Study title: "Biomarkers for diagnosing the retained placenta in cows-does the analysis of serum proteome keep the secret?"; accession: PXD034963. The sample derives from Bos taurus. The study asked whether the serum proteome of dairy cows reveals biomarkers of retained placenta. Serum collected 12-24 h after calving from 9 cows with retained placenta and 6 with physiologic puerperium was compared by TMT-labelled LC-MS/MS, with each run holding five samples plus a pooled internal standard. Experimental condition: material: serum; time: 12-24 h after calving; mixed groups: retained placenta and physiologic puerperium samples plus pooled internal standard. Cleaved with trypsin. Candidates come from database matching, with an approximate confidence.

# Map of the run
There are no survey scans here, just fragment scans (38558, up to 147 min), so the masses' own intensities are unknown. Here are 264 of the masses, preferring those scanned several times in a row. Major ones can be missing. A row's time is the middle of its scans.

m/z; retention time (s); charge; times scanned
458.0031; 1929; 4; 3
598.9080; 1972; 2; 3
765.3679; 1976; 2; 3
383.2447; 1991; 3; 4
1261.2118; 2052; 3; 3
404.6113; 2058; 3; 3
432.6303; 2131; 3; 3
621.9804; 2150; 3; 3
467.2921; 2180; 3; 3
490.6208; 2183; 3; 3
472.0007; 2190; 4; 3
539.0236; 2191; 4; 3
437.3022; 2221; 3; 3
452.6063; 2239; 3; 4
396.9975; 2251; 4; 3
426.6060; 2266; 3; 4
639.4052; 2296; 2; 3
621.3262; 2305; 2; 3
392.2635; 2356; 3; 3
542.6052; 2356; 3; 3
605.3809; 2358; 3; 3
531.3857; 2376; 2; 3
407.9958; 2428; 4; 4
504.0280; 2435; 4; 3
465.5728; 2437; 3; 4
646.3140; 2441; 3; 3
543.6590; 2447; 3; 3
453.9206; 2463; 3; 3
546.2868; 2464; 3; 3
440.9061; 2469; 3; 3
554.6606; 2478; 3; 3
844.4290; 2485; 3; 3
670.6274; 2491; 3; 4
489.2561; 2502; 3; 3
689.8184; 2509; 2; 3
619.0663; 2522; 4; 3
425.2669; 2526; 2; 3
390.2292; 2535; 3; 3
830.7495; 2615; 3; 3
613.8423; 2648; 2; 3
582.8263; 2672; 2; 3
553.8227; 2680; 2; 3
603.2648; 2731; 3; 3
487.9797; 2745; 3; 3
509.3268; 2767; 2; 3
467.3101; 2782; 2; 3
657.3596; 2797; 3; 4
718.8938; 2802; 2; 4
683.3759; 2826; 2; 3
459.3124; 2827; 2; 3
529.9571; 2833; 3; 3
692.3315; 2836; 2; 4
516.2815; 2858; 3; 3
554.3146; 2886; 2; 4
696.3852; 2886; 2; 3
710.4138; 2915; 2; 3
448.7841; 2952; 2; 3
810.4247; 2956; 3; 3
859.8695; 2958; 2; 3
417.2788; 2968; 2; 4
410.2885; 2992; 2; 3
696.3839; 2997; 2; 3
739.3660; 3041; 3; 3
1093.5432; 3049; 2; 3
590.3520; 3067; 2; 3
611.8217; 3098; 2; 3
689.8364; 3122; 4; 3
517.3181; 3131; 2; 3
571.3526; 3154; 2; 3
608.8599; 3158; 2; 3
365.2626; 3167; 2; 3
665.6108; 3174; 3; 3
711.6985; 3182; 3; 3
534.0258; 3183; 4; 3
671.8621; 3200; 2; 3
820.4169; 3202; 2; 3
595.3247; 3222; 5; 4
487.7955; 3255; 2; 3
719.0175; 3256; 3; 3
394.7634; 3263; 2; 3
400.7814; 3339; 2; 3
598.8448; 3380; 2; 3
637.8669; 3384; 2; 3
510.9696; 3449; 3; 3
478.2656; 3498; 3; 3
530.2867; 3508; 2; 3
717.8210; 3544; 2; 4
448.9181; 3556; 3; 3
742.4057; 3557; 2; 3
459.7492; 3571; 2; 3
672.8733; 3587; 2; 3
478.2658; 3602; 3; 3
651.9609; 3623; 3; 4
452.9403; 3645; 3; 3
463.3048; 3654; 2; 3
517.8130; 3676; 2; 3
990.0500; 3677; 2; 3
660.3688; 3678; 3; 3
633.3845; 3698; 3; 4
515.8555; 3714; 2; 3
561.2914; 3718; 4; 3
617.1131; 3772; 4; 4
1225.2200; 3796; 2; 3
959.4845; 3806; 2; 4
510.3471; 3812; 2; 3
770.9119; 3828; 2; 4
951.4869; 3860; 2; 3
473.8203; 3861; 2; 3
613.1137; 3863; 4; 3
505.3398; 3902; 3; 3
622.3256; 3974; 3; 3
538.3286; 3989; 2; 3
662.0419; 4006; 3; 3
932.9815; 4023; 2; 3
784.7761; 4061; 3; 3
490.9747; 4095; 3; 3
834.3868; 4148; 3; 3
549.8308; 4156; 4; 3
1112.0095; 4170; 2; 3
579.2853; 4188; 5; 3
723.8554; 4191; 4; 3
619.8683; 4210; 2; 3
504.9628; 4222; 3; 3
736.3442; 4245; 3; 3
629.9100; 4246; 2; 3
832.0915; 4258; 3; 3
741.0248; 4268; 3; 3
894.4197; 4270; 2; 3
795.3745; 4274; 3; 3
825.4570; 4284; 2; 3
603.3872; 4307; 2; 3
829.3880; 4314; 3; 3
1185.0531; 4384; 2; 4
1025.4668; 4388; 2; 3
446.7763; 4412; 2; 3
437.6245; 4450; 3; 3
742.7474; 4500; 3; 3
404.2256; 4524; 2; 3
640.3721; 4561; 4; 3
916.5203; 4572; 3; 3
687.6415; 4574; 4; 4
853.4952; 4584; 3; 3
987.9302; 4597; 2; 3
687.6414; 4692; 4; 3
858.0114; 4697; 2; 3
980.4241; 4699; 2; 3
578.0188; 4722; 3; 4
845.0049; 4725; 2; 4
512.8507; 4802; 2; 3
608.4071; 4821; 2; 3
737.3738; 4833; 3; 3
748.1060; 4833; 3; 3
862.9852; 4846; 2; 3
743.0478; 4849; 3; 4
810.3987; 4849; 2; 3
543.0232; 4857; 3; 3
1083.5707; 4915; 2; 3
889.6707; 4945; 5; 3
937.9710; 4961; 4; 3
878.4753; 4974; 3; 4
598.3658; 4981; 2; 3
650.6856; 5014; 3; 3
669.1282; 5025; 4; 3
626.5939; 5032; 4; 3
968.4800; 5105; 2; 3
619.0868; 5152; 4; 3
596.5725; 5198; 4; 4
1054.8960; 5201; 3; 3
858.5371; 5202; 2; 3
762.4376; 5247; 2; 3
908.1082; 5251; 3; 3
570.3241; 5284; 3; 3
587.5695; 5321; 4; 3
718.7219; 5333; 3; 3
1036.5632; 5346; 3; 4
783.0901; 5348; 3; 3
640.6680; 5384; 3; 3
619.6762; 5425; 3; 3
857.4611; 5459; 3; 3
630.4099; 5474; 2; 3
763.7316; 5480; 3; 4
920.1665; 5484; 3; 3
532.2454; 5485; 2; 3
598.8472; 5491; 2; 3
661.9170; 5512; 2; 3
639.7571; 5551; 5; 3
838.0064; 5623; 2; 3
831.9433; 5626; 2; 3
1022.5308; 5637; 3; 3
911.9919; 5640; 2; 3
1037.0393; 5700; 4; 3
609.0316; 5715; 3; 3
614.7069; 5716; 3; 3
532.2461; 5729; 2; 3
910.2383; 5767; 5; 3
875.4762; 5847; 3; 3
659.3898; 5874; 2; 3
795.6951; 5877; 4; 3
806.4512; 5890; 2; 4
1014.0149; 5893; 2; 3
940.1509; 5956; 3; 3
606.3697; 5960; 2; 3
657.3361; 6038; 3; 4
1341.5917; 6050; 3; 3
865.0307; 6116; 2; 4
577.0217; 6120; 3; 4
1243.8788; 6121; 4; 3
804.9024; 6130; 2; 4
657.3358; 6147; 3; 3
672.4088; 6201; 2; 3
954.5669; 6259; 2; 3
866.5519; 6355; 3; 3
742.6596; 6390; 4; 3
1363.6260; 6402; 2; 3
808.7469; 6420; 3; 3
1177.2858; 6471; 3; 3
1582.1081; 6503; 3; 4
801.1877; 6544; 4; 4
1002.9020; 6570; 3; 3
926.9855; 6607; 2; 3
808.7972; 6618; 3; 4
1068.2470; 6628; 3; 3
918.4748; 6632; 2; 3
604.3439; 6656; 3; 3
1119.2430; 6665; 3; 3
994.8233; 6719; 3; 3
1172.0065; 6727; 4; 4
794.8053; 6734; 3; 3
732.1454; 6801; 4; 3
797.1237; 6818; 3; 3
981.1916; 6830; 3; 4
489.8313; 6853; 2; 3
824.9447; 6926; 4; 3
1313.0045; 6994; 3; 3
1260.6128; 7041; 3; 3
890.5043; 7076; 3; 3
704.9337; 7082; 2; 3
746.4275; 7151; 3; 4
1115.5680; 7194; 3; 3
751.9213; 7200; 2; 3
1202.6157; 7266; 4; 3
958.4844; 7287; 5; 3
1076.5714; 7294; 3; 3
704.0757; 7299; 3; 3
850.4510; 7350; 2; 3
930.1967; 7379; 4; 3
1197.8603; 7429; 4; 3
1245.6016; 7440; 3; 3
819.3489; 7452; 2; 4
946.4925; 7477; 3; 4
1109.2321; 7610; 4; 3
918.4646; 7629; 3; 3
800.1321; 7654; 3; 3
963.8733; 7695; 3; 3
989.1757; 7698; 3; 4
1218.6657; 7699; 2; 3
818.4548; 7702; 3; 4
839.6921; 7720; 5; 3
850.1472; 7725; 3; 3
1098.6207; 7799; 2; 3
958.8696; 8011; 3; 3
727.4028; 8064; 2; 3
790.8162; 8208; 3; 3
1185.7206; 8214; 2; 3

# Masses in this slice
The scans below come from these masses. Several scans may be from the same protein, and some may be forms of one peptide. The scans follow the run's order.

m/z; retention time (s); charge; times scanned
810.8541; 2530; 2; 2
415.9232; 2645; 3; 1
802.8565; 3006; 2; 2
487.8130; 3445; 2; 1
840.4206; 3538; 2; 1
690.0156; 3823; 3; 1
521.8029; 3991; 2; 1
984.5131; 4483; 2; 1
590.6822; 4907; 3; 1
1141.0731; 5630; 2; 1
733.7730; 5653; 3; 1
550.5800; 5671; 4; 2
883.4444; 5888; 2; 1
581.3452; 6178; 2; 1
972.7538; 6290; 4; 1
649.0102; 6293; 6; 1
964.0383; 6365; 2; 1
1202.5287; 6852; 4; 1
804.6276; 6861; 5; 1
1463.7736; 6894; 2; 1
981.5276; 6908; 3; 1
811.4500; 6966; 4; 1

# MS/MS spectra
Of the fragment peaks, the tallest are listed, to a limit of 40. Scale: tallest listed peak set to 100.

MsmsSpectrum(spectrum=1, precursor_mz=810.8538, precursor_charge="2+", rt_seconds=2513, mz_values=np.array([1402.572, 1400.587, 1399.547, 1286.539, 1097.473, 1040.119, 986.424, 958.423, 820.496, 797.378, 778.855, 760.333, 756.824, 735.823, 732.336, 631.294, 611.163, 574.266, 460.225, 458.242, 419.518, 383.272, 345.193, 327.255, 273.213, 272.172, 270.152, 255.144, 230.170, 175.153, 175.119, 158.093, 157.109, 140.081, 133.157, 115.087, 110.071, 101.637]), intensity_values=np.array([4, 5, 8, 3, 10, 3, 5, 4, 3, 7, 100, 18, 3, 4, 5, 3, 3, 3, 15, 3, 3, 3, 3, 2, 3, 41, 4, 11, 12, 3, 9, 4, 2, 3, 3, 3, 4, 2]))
Match: [+229.1629]-DDGGGEPESM[+15.9949]EPR
Match confidence: near certain
Also possible: none found
Peak labels: 175.119: y1 +R, 272.172: y2 +P, 345.193: b1 +[+229.1629]-D, 460.225: b2 +D, 574.266: b4 +GG, 631.294: b5 +G, 760.333: b6 +E, 986.424: b8 +PE, 157.109: y1-H2O, 158.093: y1-NH3, 255.144: y2-NH3, 797.378: y7-CH4SO, 732.336: a6, 778.855: parent-CH4SO^2+, 230.170: intact tag

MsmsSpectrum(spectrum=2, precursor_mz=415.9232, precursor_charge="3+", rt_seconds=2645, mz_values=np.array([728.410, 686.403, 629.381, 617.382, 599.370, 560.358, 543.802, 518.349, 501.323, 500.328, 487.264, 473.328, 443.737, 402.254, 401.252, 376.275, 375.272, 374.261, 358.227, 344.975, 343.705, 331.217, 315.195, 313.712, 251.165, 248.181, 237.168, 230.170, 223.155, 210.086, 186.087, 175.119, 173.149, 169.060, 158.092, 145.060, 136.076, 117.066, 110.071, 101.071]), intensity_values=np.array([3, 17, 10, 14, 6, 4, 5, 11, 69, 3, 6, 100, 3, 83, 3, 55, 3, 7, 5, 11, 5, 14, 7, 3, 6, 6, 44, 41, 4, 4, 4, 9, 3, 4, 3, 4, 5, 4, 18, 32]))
Match: [+229.1629]-TAVQGSPK[+229.1629]
Match confidence: near certain
Also possible: none found
Peak labels: 376.275: y1 +K[+229.1629], 473.328: y2 +P, 237.168: y2^2+, 560.358: y3 +S, 617.382: y4 +G, 331.217: b1 +[+229.1629]-T, 402.254: b2 +A, 501.323: b3 +V, 629.381: b4 +Q, 686.403: b5 +G, 599.370: y4-H2O, 728.410: y5-NH3, 374.261: a2, 117.066: internal GS-CO, 145.060: internal GS, 158.092: internal QG-CO, 186.087: internal QG, 101.071: imm Q, 230.170: intact tag

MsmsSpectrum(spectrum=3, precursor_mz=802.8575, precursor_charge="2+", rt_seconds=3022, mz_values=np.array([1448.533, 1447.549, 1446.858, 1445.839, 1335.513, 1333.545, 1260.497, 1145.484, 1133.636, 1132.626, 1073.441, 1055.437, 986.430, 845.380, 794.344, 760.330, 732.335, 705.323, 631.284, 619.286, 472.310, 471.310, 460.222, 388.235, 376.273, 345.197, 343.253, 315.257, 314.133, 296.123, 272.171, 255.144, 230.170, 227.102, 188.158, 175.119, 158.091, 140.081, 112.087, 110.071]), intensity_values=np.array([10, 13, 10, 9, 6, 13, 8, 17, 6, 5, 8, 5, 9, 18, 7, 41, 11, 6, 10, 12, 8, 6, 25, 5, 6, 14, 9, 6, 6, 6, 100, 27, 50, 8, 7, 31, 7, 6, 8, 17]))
Against scan 1, the neutral mass is about 15.99 Da lighter. Shared peaks include that scan's b1, b2, b5, b6, b8, y1 and y2.
Match: [+229.1629]-DDGGGEPESMEPR
Match confidence: near certain
Also possible: none found
Peak labels: 175.119: y1 +R, 272.171: y2 +P, 619.286: y5 +SME, 845.380: y7 +PE, 1145.484: y11, 1260.497: y12 +D, 345.197: b1 +[+229.1629]-D, 460.222: b2 +D, 631.284: b5 +GGG, 760.330: b6 +E, 986.430: b8 +PE, 1333.545: b11 +SME, 158.091: y1-NH3, 255.144: y2-NH3, 1055.437: b9-H2O, 732.335: a6, 794.344: parent-NH3^2+, 227.102: internal EP, 296.123: internal PES-H2O, 314.133: internal PES, 112.087: imm R-NH3, 230.170: intact tag

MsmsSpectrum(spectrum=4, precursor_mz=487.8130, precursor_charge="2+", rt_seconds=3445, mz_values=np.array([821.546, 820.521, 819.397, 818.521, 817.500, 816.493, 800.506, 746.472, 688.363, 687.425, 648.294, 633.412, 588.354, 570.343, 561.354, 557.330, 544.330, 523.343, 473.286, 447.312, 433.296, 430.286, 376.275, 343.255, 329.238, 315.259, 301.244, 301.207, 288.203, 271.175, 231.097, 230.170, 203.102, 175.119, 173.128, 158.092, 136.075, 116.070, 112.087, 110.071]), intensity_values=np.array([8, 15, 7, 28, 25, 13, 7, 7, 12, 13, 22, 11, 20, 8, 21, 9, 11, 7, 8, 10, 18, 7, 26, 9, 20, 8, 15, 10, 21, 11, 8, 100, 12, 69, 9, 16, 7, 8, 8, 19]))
Match: [+229.1629]-AVTSVLR
Match confidence: very likely
Also possible: none found
Peak labels: 175.119: y1 +R, 288.203: y2 +L, 301.207: b1 +[+229.1629]-A, 588.354: b4 +VTS, 687.425: b5 +V, 800.506: b6 +L, 158.092: y1-NH3, 271.175: y2-NH3, 570.343: b4-H2O, 112.087: imm R-NH3, 230.170: intact tag

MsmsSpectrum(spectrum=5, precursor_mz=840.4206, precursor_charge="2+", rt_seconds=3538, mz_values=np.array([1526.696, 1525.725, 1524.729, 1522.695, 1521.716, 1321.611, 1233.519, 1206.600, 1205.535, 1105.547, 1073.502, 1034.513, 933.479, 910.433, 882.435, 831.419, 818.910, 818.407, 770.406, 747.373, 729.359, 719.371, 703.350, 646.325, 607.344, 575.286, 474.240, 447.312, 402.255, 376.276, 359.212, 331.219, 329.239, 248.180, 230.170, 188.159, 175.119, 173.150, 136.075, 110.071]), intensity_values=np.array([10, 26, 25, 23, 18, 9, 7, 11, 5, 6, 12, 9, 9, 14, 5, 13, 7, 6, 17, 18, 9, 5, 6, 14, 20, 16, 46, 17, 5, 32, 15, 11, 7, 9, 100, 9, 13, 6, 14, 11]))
Match: [+229.1629]-EDTATYYC[+57.0215]AK[+229.1629]
Match confidence: near certain
Also possible: none found
Peak labels: 376.276: y1 +K[+229.1629], 447.312: y2 +A, 607.344: y3 +C[+57.0215], 770.406: y4 +Y, 933.479: y5 +Y, 1034.513: y6 +T, 1105.547: y7 +A, 1206.600: y8 +T, 359.212: b1 +[+229.1629]-E, 474.240: b2 +D, 575.286: b3 +T, 646.325: b4 +A, 747.373: b5 +T, 910.433: b6 +Y, 1073.502: b7 +Y, 1233.519: b8 +C[+57.0215], 729.359: b5-H2O, 331.219: a1, 719.371: a5, 882.435: a6, 1205.535: a8, 831.419: parent-H2O^2+, 136.075: imm Y, 230.170: intact tag

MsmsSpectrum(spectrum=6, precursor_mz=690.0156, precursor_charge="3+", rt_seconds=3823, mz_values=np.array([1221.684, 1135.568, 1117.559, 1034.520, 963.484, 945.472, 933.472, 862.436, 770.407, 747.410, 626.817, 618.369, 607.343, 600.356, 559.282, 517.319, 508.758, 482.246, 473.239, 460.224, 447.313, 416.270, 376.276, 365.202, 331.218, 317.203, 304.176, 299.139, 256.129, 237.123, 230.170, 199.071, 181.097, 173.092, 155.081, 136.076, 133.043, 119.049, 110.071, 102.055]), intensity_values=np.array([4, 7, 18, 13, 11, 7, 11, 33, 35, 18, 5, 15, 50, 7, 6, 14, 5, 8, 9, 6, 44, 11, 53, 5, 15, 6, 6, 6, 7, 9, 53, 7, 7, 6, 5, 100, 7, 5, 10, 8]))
Against scan 5, this peptide measures about 388.20 Da heavier. The peaks in common include that scan's y1, y2, y3, y4 and y5. Moved by the same mass: scan 5's b1 to 747.410 (b5 here), b2 to 862.436 (b6 here), b3 to 963.484 (b7 here), b4 to 1034.520 (b8 here), b5 to 1135.568 (b9 here).
Match: [+229.1629]-SVTTEDTATYYC[+57.0215]AK[+229.1629]
Match confidence: near certain
Also possible: none found
Peak labels: 376.276: y1 +K[+229.1629], 447.313: y2 +A, 607.343: y3 +C[+57.0215], 304.176: y3^2+, 770.407: y4 +Y, 933.472: y5 +Y, 317.203: b1 +[+229.1629]-S, 416.270: b2 +V, 517.319: b3 +T, 618.369: b4 +T, 747.410: b5 +E, 862.436: b6 +D, 963.484: b7 +T, 1034.520: b8 +A, 1135.568: b9 +T, 508.758: y6-H2O^2+, 600.356: b4-H2O, 945.472: b7-H2O, 1117.559: b9-H2O, 155.081: internal TA-H2O, 173.092: internal TA, 102.055: imm E, 133.043: imm C(cam), 136.076: imm Y, 230.170: intact tag

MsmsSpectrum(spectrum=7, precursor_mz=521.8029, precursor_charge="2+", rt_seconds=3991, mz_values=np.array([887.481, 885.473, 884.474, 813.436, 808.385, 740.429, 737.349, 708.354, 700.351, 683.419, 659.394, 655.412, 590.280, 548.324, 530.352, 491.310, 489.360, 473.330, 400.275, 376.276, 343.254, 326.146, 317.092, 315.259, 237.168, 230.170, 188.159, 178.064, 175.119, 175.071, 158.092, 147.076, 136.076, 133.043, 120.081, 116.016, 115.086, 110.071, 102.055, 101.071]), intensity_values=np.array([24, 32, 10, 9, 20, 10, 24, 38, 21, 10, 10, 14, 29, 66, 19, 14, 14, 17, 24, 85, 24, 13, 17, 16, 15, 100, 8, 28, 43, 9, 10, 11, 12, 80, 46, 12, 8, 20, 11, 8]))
Match: [+229.1629]-LGPWGQR
Match confidence: near certain
Also possible: none found
Peak labels: 175.119: y1 +R, 700.351: y6, 343.254: b1 +[+229.1629]-L, 400.275: b2 +G, 740.429: b5 +PWG, 158.092: y1-NH3, 315.259: a1, 101.071: imm Q, 230.170: intact tag

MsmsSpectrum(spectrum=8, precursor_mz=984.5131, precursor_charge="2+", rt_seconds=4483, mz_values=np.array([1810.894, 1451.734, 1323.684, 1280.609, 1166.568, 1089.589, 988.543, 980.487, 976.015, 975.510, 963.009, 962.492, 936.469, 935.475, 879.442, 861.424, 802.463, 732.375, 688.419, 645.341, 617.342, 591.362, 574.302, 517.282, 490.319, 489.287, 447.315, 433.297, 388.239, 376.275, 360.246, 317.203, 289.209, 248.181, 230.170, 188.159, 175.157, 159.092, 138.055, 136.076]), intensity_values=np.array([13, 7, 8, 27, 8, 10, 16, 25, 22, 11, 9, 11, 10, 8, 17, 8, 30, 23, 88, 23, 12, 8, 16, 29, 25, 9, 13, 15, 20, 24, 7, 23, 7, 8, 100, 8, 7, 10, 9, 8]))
Match: [+229.1629]-SAEGASFTWNPTGGK[+229.1629]
Match confidence: near certain
Also possible: none found
Peak labels: 376.275: y1 +K[+229.1629], 433.297: y2 +G, 490.319: y3 +G, 591.362: y4 +T, 688.419: y5 +P, 802.463: y6 +N, 988.543: y7 +W, 1089.589: y8 +T, 1323.684: y10 +SF, 317.203: b1 +[+229.1629]-S, 388.239: b2 +A, 517.282: b3 +E, 574.302: b4 +G, 645.341: b5 +A, 732.375: b6 +S, 879.442: b7 +F, 980.487: b8 +T, 1166.568: b9 +W, 1280.609: b10 +N, 861.424: b7-H2O, 289.209: a1, 360.246: a2, 489.287: a3, 617.342: a5, 975.510: parent-H2O^2+, 159.092: imm W, 230.170: intact tag, 976.015: parent-H2O^2+ isotope

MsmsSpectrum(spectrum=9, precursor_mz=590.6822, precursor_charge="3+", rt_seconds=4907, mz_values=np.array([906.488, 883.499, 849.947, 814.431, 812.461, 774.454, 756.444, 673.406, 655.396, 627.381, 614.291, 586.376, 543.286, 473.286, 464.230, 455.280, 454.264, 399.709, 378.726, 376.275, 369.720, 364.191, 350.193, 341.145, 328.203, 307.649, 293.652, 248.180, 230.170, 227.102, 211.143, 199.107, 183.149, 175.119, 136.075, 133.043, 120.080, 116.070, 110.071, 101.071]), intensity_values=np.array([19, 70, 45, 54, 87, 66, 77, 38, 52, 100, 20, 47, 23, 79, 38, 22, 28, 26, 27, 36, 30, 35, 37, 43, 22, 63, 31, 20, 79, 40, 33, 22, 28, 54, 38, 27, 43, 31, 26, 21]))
Match: [+229.1629]-AATLSTLAGQPLLER
Match confidence: near certain
Also possible: none found
Peak labels: 175.119: y1 +R, 627.381: y5, 812.461: y7 +GQ, 883.499: y8 +A, 586.376: b4, 673.406: b5 +S, 774.454: b6 +T, 455.280: b3-H2O, 655.396: b5-H2O, 756.444: b6-H2O, 183.149: internal PL-CO, 211.143: internal PL, 101.071: imm Q, 230.170: intact tag

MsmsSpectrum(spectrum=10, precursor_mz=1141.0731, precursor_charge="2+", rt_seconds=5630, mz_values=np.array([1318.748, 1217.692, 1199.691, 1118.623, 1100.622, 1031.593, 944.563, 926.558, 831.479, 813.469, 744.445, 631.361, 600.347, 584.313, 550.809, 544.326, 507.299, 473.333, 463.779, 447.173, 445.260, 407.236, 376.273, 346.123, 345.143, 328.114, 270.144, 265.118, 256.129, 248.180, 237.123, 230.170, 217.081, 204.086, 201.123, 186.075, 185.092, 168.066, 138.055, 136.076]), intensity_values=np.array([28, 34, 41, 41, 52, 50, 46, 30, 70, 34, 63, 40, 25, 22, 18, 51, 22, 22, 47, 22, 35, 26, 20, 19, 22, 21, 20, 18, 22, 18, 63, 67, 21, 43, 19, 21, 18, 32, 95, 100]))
Match: [+229.1629]-SQVSLSLSSVTTEDTATYY
Match confidence: near certain
Also possible: none found
Peak labels: 345.143: y2 +YY, 445.260: b2 +[+229.1629]-SQ, 544.326: b3 +V, 631.361: b4 +S, 744.445: b5 +L, 831.479: b6 +S, 944.563: b7 +L, 1031.593: b8 +S, 1118.623: b9 +S, 1217.692: b10 +V, 1318.748: b11 +T, 813.469: b6-H2O, 926.558: b7-H2O, 1100.622: b9-H2O, 1199.691: b10-H2O, 201.123: internal SL, 217.081: internal DT, 237.123: internal TY-CO, 265.118: internal TY, 328.114: internal TED-H2O, 346.123: internal TED, 447.173: internal TTED, 136.076: imm Y, 230.170: intact tag

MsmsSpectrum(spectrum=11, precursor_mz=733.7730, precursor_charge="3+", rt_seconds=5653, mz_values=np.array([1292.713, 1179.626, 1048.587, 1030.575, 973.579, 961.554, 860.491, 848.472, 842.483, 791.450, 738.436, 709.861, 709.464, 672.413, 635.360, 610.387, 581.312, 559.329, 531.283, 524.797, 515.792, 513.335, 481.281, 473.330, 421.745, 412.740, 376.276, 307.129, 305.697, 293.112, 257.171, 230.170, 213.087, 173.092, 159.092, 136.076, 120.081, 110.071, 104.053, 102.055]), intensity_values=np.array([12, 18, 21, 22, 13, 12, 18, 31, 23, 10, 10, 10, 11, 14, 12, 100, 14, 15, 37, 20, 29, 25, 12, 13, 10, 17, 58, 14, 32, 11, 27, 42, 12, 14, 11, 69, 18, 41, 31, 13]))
Match: [+229.1629]-LEYVGGISMLVVVPHK[+229.1629]
Match confidence: near certain
Also possible: none found
Peak labels: 376.276: y1 +K[+229.1629], 513.335: y2 +H, 257.171: y2^2+, 610.387: y3 +P, 305.697: y3^2+, 635.360: b3 +[+229.1629]-LEY, 791.450: b5 +VG, 848.472: b6 +G, 961.554: b7 +I, 1048.587: b8 +S, 1179.626: b9 +M, 1292.713: b10 +L, 1030.575: b8-H2O, 293.112: internal EY, 102.055: imm E, 104.053: imm M, 110.071: imm H, 136.076: imm Y, 230.170: intact tag

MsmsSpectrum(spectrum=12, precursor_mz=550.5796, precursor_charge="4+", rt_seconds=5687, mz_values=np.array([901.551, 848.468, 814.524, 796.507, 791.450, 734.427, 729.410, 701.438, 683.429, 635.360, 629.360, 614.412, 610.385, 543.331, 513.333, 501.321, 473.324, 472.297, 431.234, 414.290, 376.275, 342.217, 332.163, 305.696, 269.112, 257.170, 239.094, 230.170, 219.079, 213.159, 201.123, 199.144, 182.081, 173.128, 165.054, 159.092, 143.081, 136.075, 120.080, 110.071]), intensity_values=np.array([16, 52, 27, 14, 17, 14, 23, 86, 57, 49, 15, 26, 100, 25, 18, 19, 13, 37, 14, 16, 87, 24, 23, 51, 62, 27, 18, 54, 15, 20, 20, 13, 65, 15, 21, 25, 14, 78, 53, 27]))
Same neutral mass as scan 11, at another charge. Shared peaks include that scan's b3, b5, b6, y1, y2, y2^2+, y3 and y3^2+.
Match: [+229.1629]-LEYVGGISMLVVVPHK[+229.1629]
Match confidence: near certain
Also possible: none found
Peak labels: 376.275: y1 +K[+229.1629], 513.333: y2 +H, 257.170: y2^2+, 610.385: y3 +P, 305.696: y3^2+, 472.297: b2 +[+229.1629]-LE, 635.360: b3 +Y, 734.427: b4 +V, 791.450: b5 +G, 848.468: b6 +G, 173.128: internal IS-CO, 199.144: internal VV, 201.123: internal IS, 213.159: internal LV, 219.079: internal SM, 332.163: internal ISM, 431.234: internal SMLV, 110.071: imm H, 136.075: imm Y, 230.170: intact tag

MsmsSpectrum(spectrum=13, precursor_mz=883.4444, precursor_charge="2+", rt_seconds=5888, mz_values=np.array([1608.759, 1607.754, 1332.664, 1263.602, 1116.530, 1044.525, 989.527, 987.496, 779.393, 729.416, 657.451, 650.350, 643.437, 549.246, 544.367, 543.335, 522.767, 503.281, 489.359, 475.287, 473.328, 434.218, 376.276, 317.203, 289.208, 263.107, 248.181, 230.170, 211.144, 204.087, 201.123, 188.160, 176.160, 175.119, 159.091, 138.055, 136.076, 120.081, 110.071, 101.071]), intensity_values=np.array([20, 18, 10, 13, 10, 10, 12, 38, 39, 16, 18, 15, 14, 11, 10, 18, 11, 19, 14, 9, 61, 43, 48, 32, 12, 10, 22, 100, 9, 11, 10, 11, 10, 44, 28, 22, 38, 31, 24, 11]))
Match: [+229.1629]-SWFEPLVEDMQR
Match confidence: near certain
Also possible: none found
Peak labels: 175.119: y1 +R, 434.218: y3 +MQ, 549.246: y4 +D, 987.496: y8, 1116.530: y9 +E, 1263.602: y10 +F, 317.203: b1 +[+229.1629]-S, 503.281: b2 +W, 650.350: b3 +F, 779.393: b4 +E, 989.527: b6 +PL, 1332.664: b9 +VED, 289.208: a1, 475.287: a2, 211.144: internal PL, 101.071: imm Q, 120.081: imm F, 159.091: imm W, 230.170: intact tag

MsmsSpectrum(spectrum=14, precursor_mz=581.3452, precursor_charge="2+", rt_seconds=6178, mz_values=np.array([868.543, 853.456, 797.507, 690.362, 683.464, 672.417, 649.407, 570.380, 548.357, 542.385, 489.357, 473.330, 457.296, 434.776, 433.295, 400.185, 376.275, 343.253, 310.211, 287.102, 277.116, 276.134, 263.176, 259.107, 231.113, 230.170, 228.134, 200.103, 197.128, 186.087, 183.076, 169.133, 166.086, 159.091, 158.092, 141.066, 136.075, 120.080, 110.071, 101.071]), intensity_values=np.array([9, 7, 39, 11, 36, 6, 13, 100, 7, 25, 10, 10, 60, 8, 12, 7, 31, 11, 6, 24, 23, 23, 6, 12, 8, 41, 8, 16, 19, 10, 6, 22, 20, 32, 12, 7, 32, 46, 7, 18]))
Match: [+229.1629]-LNLLNAQF
Match confidence: near certain
Also possible: none found
Peak labels: 166.086: y1 +F, 343.253: b1 +[+229.1629]-L, 457.296: b2 +N, 570.380: b3 +L, 683.464: b4 +L, 797.507: b5 +N, 868.543: b6 +A, 276.134: y2-H2O, 277.116: y2-NH3, 542.385: a3, 158.092: internal NA-CO, 186.087: internal NA, 200.103: internal AQ, 228.134: internal NL, 101.071: imm Q, 120.080: imm F, 230.170: intact tag

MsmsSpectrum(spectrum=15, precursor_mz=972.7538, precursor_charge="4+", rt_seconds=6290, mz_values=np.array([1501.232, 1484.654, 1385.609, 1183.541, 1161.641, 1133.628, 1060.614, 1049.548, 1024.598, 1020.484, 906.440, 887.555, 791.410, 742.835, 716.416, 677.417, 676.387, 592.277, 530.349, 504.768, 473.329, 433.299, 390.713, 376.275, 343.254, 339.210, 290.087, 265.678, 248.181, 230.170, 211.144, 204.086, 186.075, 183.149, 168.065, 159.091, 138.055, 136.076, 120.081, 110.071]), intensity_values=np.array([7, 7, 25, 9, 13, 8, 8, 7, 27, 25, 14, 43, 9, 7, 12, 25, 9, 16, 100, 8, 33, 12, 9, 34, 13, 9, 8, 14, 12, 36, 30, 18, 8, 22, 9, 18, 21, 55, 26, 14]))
Match: [+229.1629]-IFGEDDNYSDVVDAAPPTRPGAGAGSVLPLFPGK[+229.1629]
Match confidence: very likely
Also possible: none found
Peak labels: 376.275: y1 +K[+229.1629], 433.299: y2 +G, 530.349: y3 +P, 265.678: y3^2+, 677.417: y4 +F, 339.210: y4^2+, 887.555: y6 +PL, 1024.598: y19^2+, 343.254: b1 +[+229.1629]-I, 676.387: b4 +FGE, 791.410: b5 +D, 906.440: b6 +D, 1020.484: b7 +N, 1183.541: b8 +Y, 1385.609: b10 +SD, 1484.654: b11 +V, 1501.232: b28^2+, 183.149: internal LP-CO, 211.144: internal LP, 120.081: imm F, 136.076: imm Y, 230.170: intact tag

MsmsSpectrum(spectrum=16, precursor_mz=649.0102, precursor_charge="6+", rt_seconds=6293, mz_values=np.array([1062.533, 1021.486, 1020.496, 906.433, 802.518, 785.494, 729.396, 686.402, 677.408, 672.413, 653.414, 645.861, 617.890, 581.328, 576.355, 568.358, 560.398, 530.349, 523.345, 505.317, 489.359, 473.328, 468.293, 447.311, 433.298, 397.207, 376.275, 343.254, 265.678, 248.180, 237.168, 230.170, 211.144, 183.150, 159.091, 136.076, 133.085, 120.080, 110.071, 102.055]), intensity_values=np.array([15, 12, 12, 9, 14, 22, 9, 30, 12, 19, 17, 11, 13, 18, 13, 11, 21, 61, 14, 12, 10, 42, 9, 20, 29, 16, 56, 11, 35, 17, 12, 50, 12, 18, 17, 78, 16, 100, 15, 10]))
Match: [+229.1629]-IFGEDDNYSDVVDAAPPTRPGAGAGSVLPLFPGK[+229.1629] isolated at M+1
Match confidence: toss-up
Also possible: none found
Peak labels: 376.275: y1 +K[+229.1629], 433.298: y2 +G, 530.349: y3 +P, 265.678: y3^2+, 677.408: y4 +F, 686.402: y12^2+, 343.254: b1 +[+229.1629]-I, 906.433: b6, 1020.496: b7 +N, 183.150: internal LP-CO, 211.144: internal LP, 102.055: imm E, 120.080: imm F, 136.076: imm Y, 230.170: intact tag

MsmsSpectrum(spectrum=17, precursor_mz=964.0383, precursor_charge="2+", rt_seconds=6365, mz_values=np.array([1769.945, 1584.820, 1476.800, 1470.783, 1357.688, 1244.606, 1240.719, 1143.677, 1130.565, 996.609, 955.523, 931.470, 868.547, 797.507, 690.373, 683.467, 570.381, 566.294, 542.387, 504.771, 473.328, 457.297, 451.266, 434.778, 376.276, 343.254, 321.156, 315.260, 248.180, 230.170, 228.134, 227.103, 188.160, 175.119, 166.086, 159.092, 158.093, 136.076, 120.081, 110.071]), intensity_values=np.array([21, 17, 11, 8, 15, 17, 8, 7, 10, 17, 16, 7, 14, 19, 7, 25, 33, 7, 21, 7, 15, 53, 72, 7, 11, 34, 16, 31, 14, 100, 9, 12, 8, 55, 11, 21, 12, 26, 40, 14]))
Compared with scan 14, this peptide measures about 765.39 Da heavier. The peaks in common include scan 14's b1, b2, b3, b4, b5 and b6. Moved by the same mass: scan 14's y1 to 931.470 (y7 here).
Match: [+229.1629]-LNLLNAQFAFDLYR
Match confidence: near certain
Also possible: none found
Peak labels: 175.119: y1 +R, 451.266: y3 +LY, 566.294: y4 +D, 931.470: y7 +FAF, 1130.565: y9 +AQ, 1244.606: y10 +N, 1357.688: y11 +L, 1470.783: y12 +L, 1584.820: y13 +N, 343.254: b1 +[+229.1629]-L, 457.297: b2 +N, 570.381: b3 +L, 683.467: b4 +L, 797.507: b5 +N, 868.547: b6 +A, 996.609: b7 +Q, 1143.677: b8 +F, 1476.800: b11 +AFD, 158.093: y1-NH3, 321.156: y2-NH3, 315.260: a1, 542.387: a3, 955.523: parent-NH3^2+, 228.134: internal NL, 120.081: imm F, 136.076: imm Y, 230.170: intact tag

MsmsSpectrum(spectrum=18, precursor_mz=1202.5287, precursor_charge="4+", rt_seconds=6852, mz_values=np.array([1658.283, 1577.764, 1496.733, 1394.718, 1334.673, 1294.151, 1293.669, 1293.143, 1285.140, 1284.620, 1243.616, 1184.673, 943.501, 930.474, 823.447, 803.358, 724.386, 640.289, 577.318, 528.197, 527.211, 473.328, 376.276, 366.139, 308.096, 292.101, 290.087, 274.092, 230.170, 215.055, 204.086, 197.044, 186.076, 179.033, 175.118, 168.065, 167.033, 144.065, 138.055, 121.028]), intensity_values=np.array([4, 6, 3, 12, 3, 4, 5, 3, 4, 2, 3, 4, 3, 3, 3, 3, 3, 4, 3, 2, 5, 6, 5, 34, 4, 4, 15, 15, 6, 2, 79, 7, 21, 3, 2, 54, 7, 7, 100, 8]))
Match: [+229.1629]-FAEFVN[+2220.7674]ASAAYELGTVHNLFR isolated at M+1
Match confidence: very likely
Also possible: none found
Peak labels: 175.118: y1 +R, 943.501: y8, 577.318: b3 +[+229.1629]-FAE, 724.386: b4 +F, 823.447: b5 +V, 138.055: oxonium HexNAc fragment, 144.065: oxonium HexNAc fragment, 168.065: oxonium HexNAc-2H2O, 186.076: oxonium HexNAc-H2O, 204.086: oxonium HexNAc, 274.092: oxonium NeuAc-H2O, 290.087: oxonium NeuGc-H2O, 292.101: oxonium NeuAc, 308.096: oxonium NeuGc, 366.139: oxonium HexHexNAc, 528.197: oxonium Hex2HexNAc, 1394.718: Y1^2+, 1658.283: Y4^2+, 230.170: intact tag

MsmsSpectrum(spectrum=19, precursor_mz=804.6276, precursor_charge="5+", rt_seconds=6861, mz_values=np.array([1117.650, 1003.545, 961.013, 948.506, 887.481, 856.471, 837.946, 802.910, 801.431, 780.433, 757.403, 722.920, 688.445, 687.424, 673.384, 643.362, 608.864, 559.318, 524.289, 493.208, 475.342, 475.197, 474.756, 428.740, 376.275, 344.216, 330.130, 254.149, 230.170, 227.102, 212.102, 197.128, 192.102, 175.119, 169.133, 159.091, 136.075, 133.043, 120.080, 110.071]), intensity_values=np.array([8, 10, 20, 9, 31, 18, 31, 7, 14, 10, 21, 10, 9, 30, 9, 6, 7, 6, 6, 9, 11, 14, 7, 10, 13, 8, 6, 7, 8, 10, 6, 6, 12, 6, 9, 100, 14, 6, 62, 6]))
Match: [+229.1629]-VGAADNVFLAPVGVSAAMAMLSLGLAGDTHQEVHTALR
Match confidence: toss-up
Also possible: none found
Peak labels: 175.119: y1 +R, 802.910: y15^2+, 643.362: b5, 757.403: b6 +N, 856.471: b7 +V, 1003.545: b8 +F, 254.149: internal PVG, 110.071: imm H, 120.080: imm F, 230.170: intact tag

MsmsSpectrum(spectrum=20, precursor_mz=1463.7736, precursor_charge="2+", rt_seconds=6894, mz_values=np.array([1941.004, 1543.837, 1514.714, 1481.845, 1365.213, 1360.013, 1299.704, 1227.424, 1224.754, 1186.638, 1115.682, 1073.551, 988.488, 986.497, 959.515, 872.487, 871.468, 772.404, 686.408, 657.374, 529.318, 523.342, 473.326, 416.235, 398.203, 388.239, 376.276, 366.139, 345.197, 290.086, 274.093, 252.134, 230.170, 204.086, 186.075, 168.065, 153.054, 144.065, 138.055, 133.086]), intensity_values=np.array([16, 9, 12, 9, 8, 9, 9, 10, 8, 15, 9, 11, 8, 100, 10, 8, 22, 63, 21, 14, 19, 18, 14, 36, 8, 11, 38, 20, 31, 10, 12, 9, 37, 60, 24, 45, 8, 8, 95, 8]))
Match: [+229.1629]-DALQDVDPATQMLLLNC[+57.0215]LYFK[+229.1629]
Match confidence: near certain
Also possible: none found
Peak labels: 376.276: y1 +K[+229.1629], 523.342: y2 +F, 686.408: y3 +Y, 959.515: y5 +C[+57.0215]L, 1073.551: y6 +N, 1186.638: y7 +L, 1543.837: y10 +MLL, 345.197: b1 +[+229.1629]-D, 416.235: b2 +A, 529.318: b3 +L, 657.374: b4 +Q, 772.404: b5 +D, 871.468: b6 +V, 986.497: b7 +D, 1514.714: b12, 388.239: a2, 398.203: internal PATQ, 230.170: intact tag

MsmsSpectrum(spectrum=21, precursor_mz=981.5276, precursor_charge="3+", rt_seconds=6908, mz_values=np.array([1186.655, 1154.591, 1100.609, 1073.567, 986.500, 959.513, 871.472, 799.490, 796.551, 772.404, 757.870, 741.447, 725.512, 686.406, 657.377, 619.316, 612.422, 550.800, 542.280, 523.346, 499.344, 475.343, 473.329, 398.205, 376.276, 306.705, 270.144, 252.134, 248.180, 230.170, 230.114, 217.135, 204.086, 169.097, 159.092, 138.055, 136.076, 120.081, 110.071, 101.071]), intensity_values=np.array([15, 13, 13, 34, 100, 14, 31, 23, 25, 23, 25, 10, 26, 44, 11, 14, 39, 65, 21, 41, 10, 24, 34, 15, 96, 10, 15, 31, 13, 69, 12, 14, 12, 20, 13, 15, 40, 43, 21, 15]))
Against scan 20, the neutral mass is about 16.03 Da heavier. The peaks in common include that scan's b5, b6, b7, y1, y2, y3, y6 and y7.
Match: [+229.1629]-DALQDVDPATQM[+15.9949]LLLNC[+57.0215]LYFK[+229.1629]
Match confidence: very likely
Also possible: none found
Peak labels: 376.276: y1 +K[+229.1629], 523.346: y2 +F, 686.406: y3 +Y, 799.490: y4 +L, 1073.567: y6 +NC[+57.0215], 1186.655: y7 +L, 657.377: b4, 772.404: b5 +D, 871.472: b6 +V, 986.500: b7 +D, 1154.591: b9 +PA, 169.097: internal PA, 230.114: internal TQ, 252.134: internal PAT-H2O, 270.144: internal PAT, 398.205: internal PATQ, 101.071: imm Q, 120.081: imm F, 136.076: imm Y, 230.170: intact tag

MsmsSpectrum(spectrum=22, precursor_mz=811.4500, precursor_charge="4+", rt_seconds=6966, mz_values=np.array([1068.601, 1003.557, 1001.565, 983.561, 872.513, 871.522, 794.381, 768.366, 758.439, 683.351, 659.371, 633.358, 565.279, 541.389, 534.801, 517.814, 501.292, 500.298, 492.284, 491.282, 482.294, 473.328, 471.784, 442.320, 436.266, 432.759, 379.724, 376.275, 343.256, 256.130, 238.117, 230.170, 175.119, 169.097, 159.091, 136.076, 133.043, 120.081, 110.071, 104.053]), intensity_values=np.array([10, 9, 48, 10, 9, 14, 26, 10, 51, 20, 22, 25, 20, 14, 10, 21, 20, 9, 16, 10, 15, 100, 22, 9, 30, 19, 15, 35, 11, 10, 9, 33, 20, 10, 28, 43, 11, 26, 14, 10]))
Match: [+229.1629]-NFPAVLAGSLYTM[+15.9949]SSQLTLPASLC[+57.0215]PK[+229.1629] isolated at M+2
Match confidence: very likely
Also possible: none found
Peak labels: 376.275: y1 +K[+229.1629], 473.328: y2 +P, 633.358: y3 +C[+57.0215], 1001.565: y7, 491.282: b2 +[+229.1629]-NF, 659.371: b4 +PA, 758.439: b5 +V, 871.522: b6 +L, 983.561: y7-H2O, 492.284: y7-H2O^2+, 1068.601: b9-H2O, 169.097: internal PA, 238.117: internal PAS-H2O, 256.130: internal PAS, 104.053: imm M, 120.081: imm F, 133.043: imm C(cam), 136.076: imm Y, 230.170: intact tag

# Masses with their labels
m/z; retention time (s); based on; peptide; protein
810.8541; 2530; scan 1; [+229.1629]-DDGGGEPESM[+15.9949]EPR; SERPIND1
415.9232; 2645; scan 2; [+229.1629]-TAVQGSPK[+229.1629]; Ig-like domain-containing protein (A5D7Q2)
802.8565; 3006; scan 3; [+229.1629]-DDGGGEPESMEPR; SERPIND1
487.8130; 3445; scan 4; [+229.1629]-AVTSVLR; Ig-like domain-containing protein (A5D7Q2)
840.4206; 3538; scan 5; [+229.1629]-EDTATYYC[+57.0215]AK[+229.1629]; Ig-like domain-containing protein (A5D7Q2)
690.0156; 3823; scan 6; [+229.1629]-SVTTEDTATYYC[+57.0215]AK[+229.1629]; Ig-like domain-containing protein (A5D7Q2)
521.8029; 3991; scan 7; [+229.1629]-LGPWGQR; SERPIND1
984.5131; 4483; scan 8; [+229.1629]-SAEGASFTWNPTGGK[+229.1629]; Ig-like domain-containing protein (A5D7Q2)
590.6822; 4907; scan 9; [+229.1629]-AATLSTLAGQPLLER; APOE
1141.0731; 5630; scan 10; [+229.1629]-SQVSLSLSSVTTEDTATYY; Ig-like domain-containing protein (A5D7Q2)
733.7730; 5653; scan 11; [+229.1629]-LEYVGGISMLVVVPHK[+229.1629]; SERPIND1
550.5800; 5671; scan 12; [+229.1629]-LEYVGGISMLVVVPHK[+229.1629]; SERPIND1
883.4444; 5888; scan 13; [+229.1629]-SWFEPLVEDMQR; APOE
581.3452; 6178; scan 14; [+229.1629]-LNLLNAQF; SERPIND1
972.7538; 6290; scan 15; [+229.1629]-IFGEDDNYSDVVDAAPPTRPGAGAGSVLPLFPGK[+229.1629]; SERPIND1
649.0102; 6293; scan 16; [+229.1629]-IFGEDDNYSDVVDAAPPTRPGAGAGSVLPLFPGK[+229.1629] isolated at M+1 (uncertain); SERPIND1, if the peptide is right
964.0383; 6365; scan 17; [+229.1629]-LNLLNAQFAFDLYR; SERPIND1
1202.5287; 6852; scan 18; [+229.1629]-FAEFVN[+2220.7674]ASAAYELGTVHNLFR isolated at M+1; SERPIND1
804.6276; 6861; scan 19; [+229.1629]-VGAADNVFLAPVGVSAAMAMLSLGLAGDTHQEVHTALR (uncertain); SERPIND1, if the peptide is right
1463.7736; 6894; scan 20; [+229.1629]-DALQDVDPATQMLLLNC[+57.0215]LYFK[+229.1629]; SERPIND1
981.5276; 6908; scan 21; [+229.1629]-DALQDVDPATQM[+15.9949]LLLNC[+57.0215]LYFK[+229.1629]; SERPIND1
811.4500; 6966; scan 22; [+229.1629]-NFPAVLAGSLYTM[+15.9949]SSQLTLPASLC[+57.0215]PK[+229.1629] isolated at M+2; Ig-like domain-containing protein (A5D7Q2)

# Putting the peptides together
- Scans 1, 3, 7, 11, 12, 14, 15, 17, 18, 20 and 21: 8 peptides of Serpin family D member 1 (SERPIND1, F6R4P6). These scans cover residues 91-110, 154-187, 193-206, 250-270, 343-363 and 414-429 of its 566 residues. Scans 16 and 19 may belong here too.
- Scans 2, 4, 5, 6, 8, 10 and 22: 7 peptides of Ig-like domain-containing protein (A5D7Q2). These scans cover residues 95-116, 196-221, 287-309 and 427-433 of its 487 residues.
- Scans 9 and 13: 2 peptides of Apolipoprotein E (APOE, Q03247). These scans cover residues 209-223 and 280-291 of its 316 residues.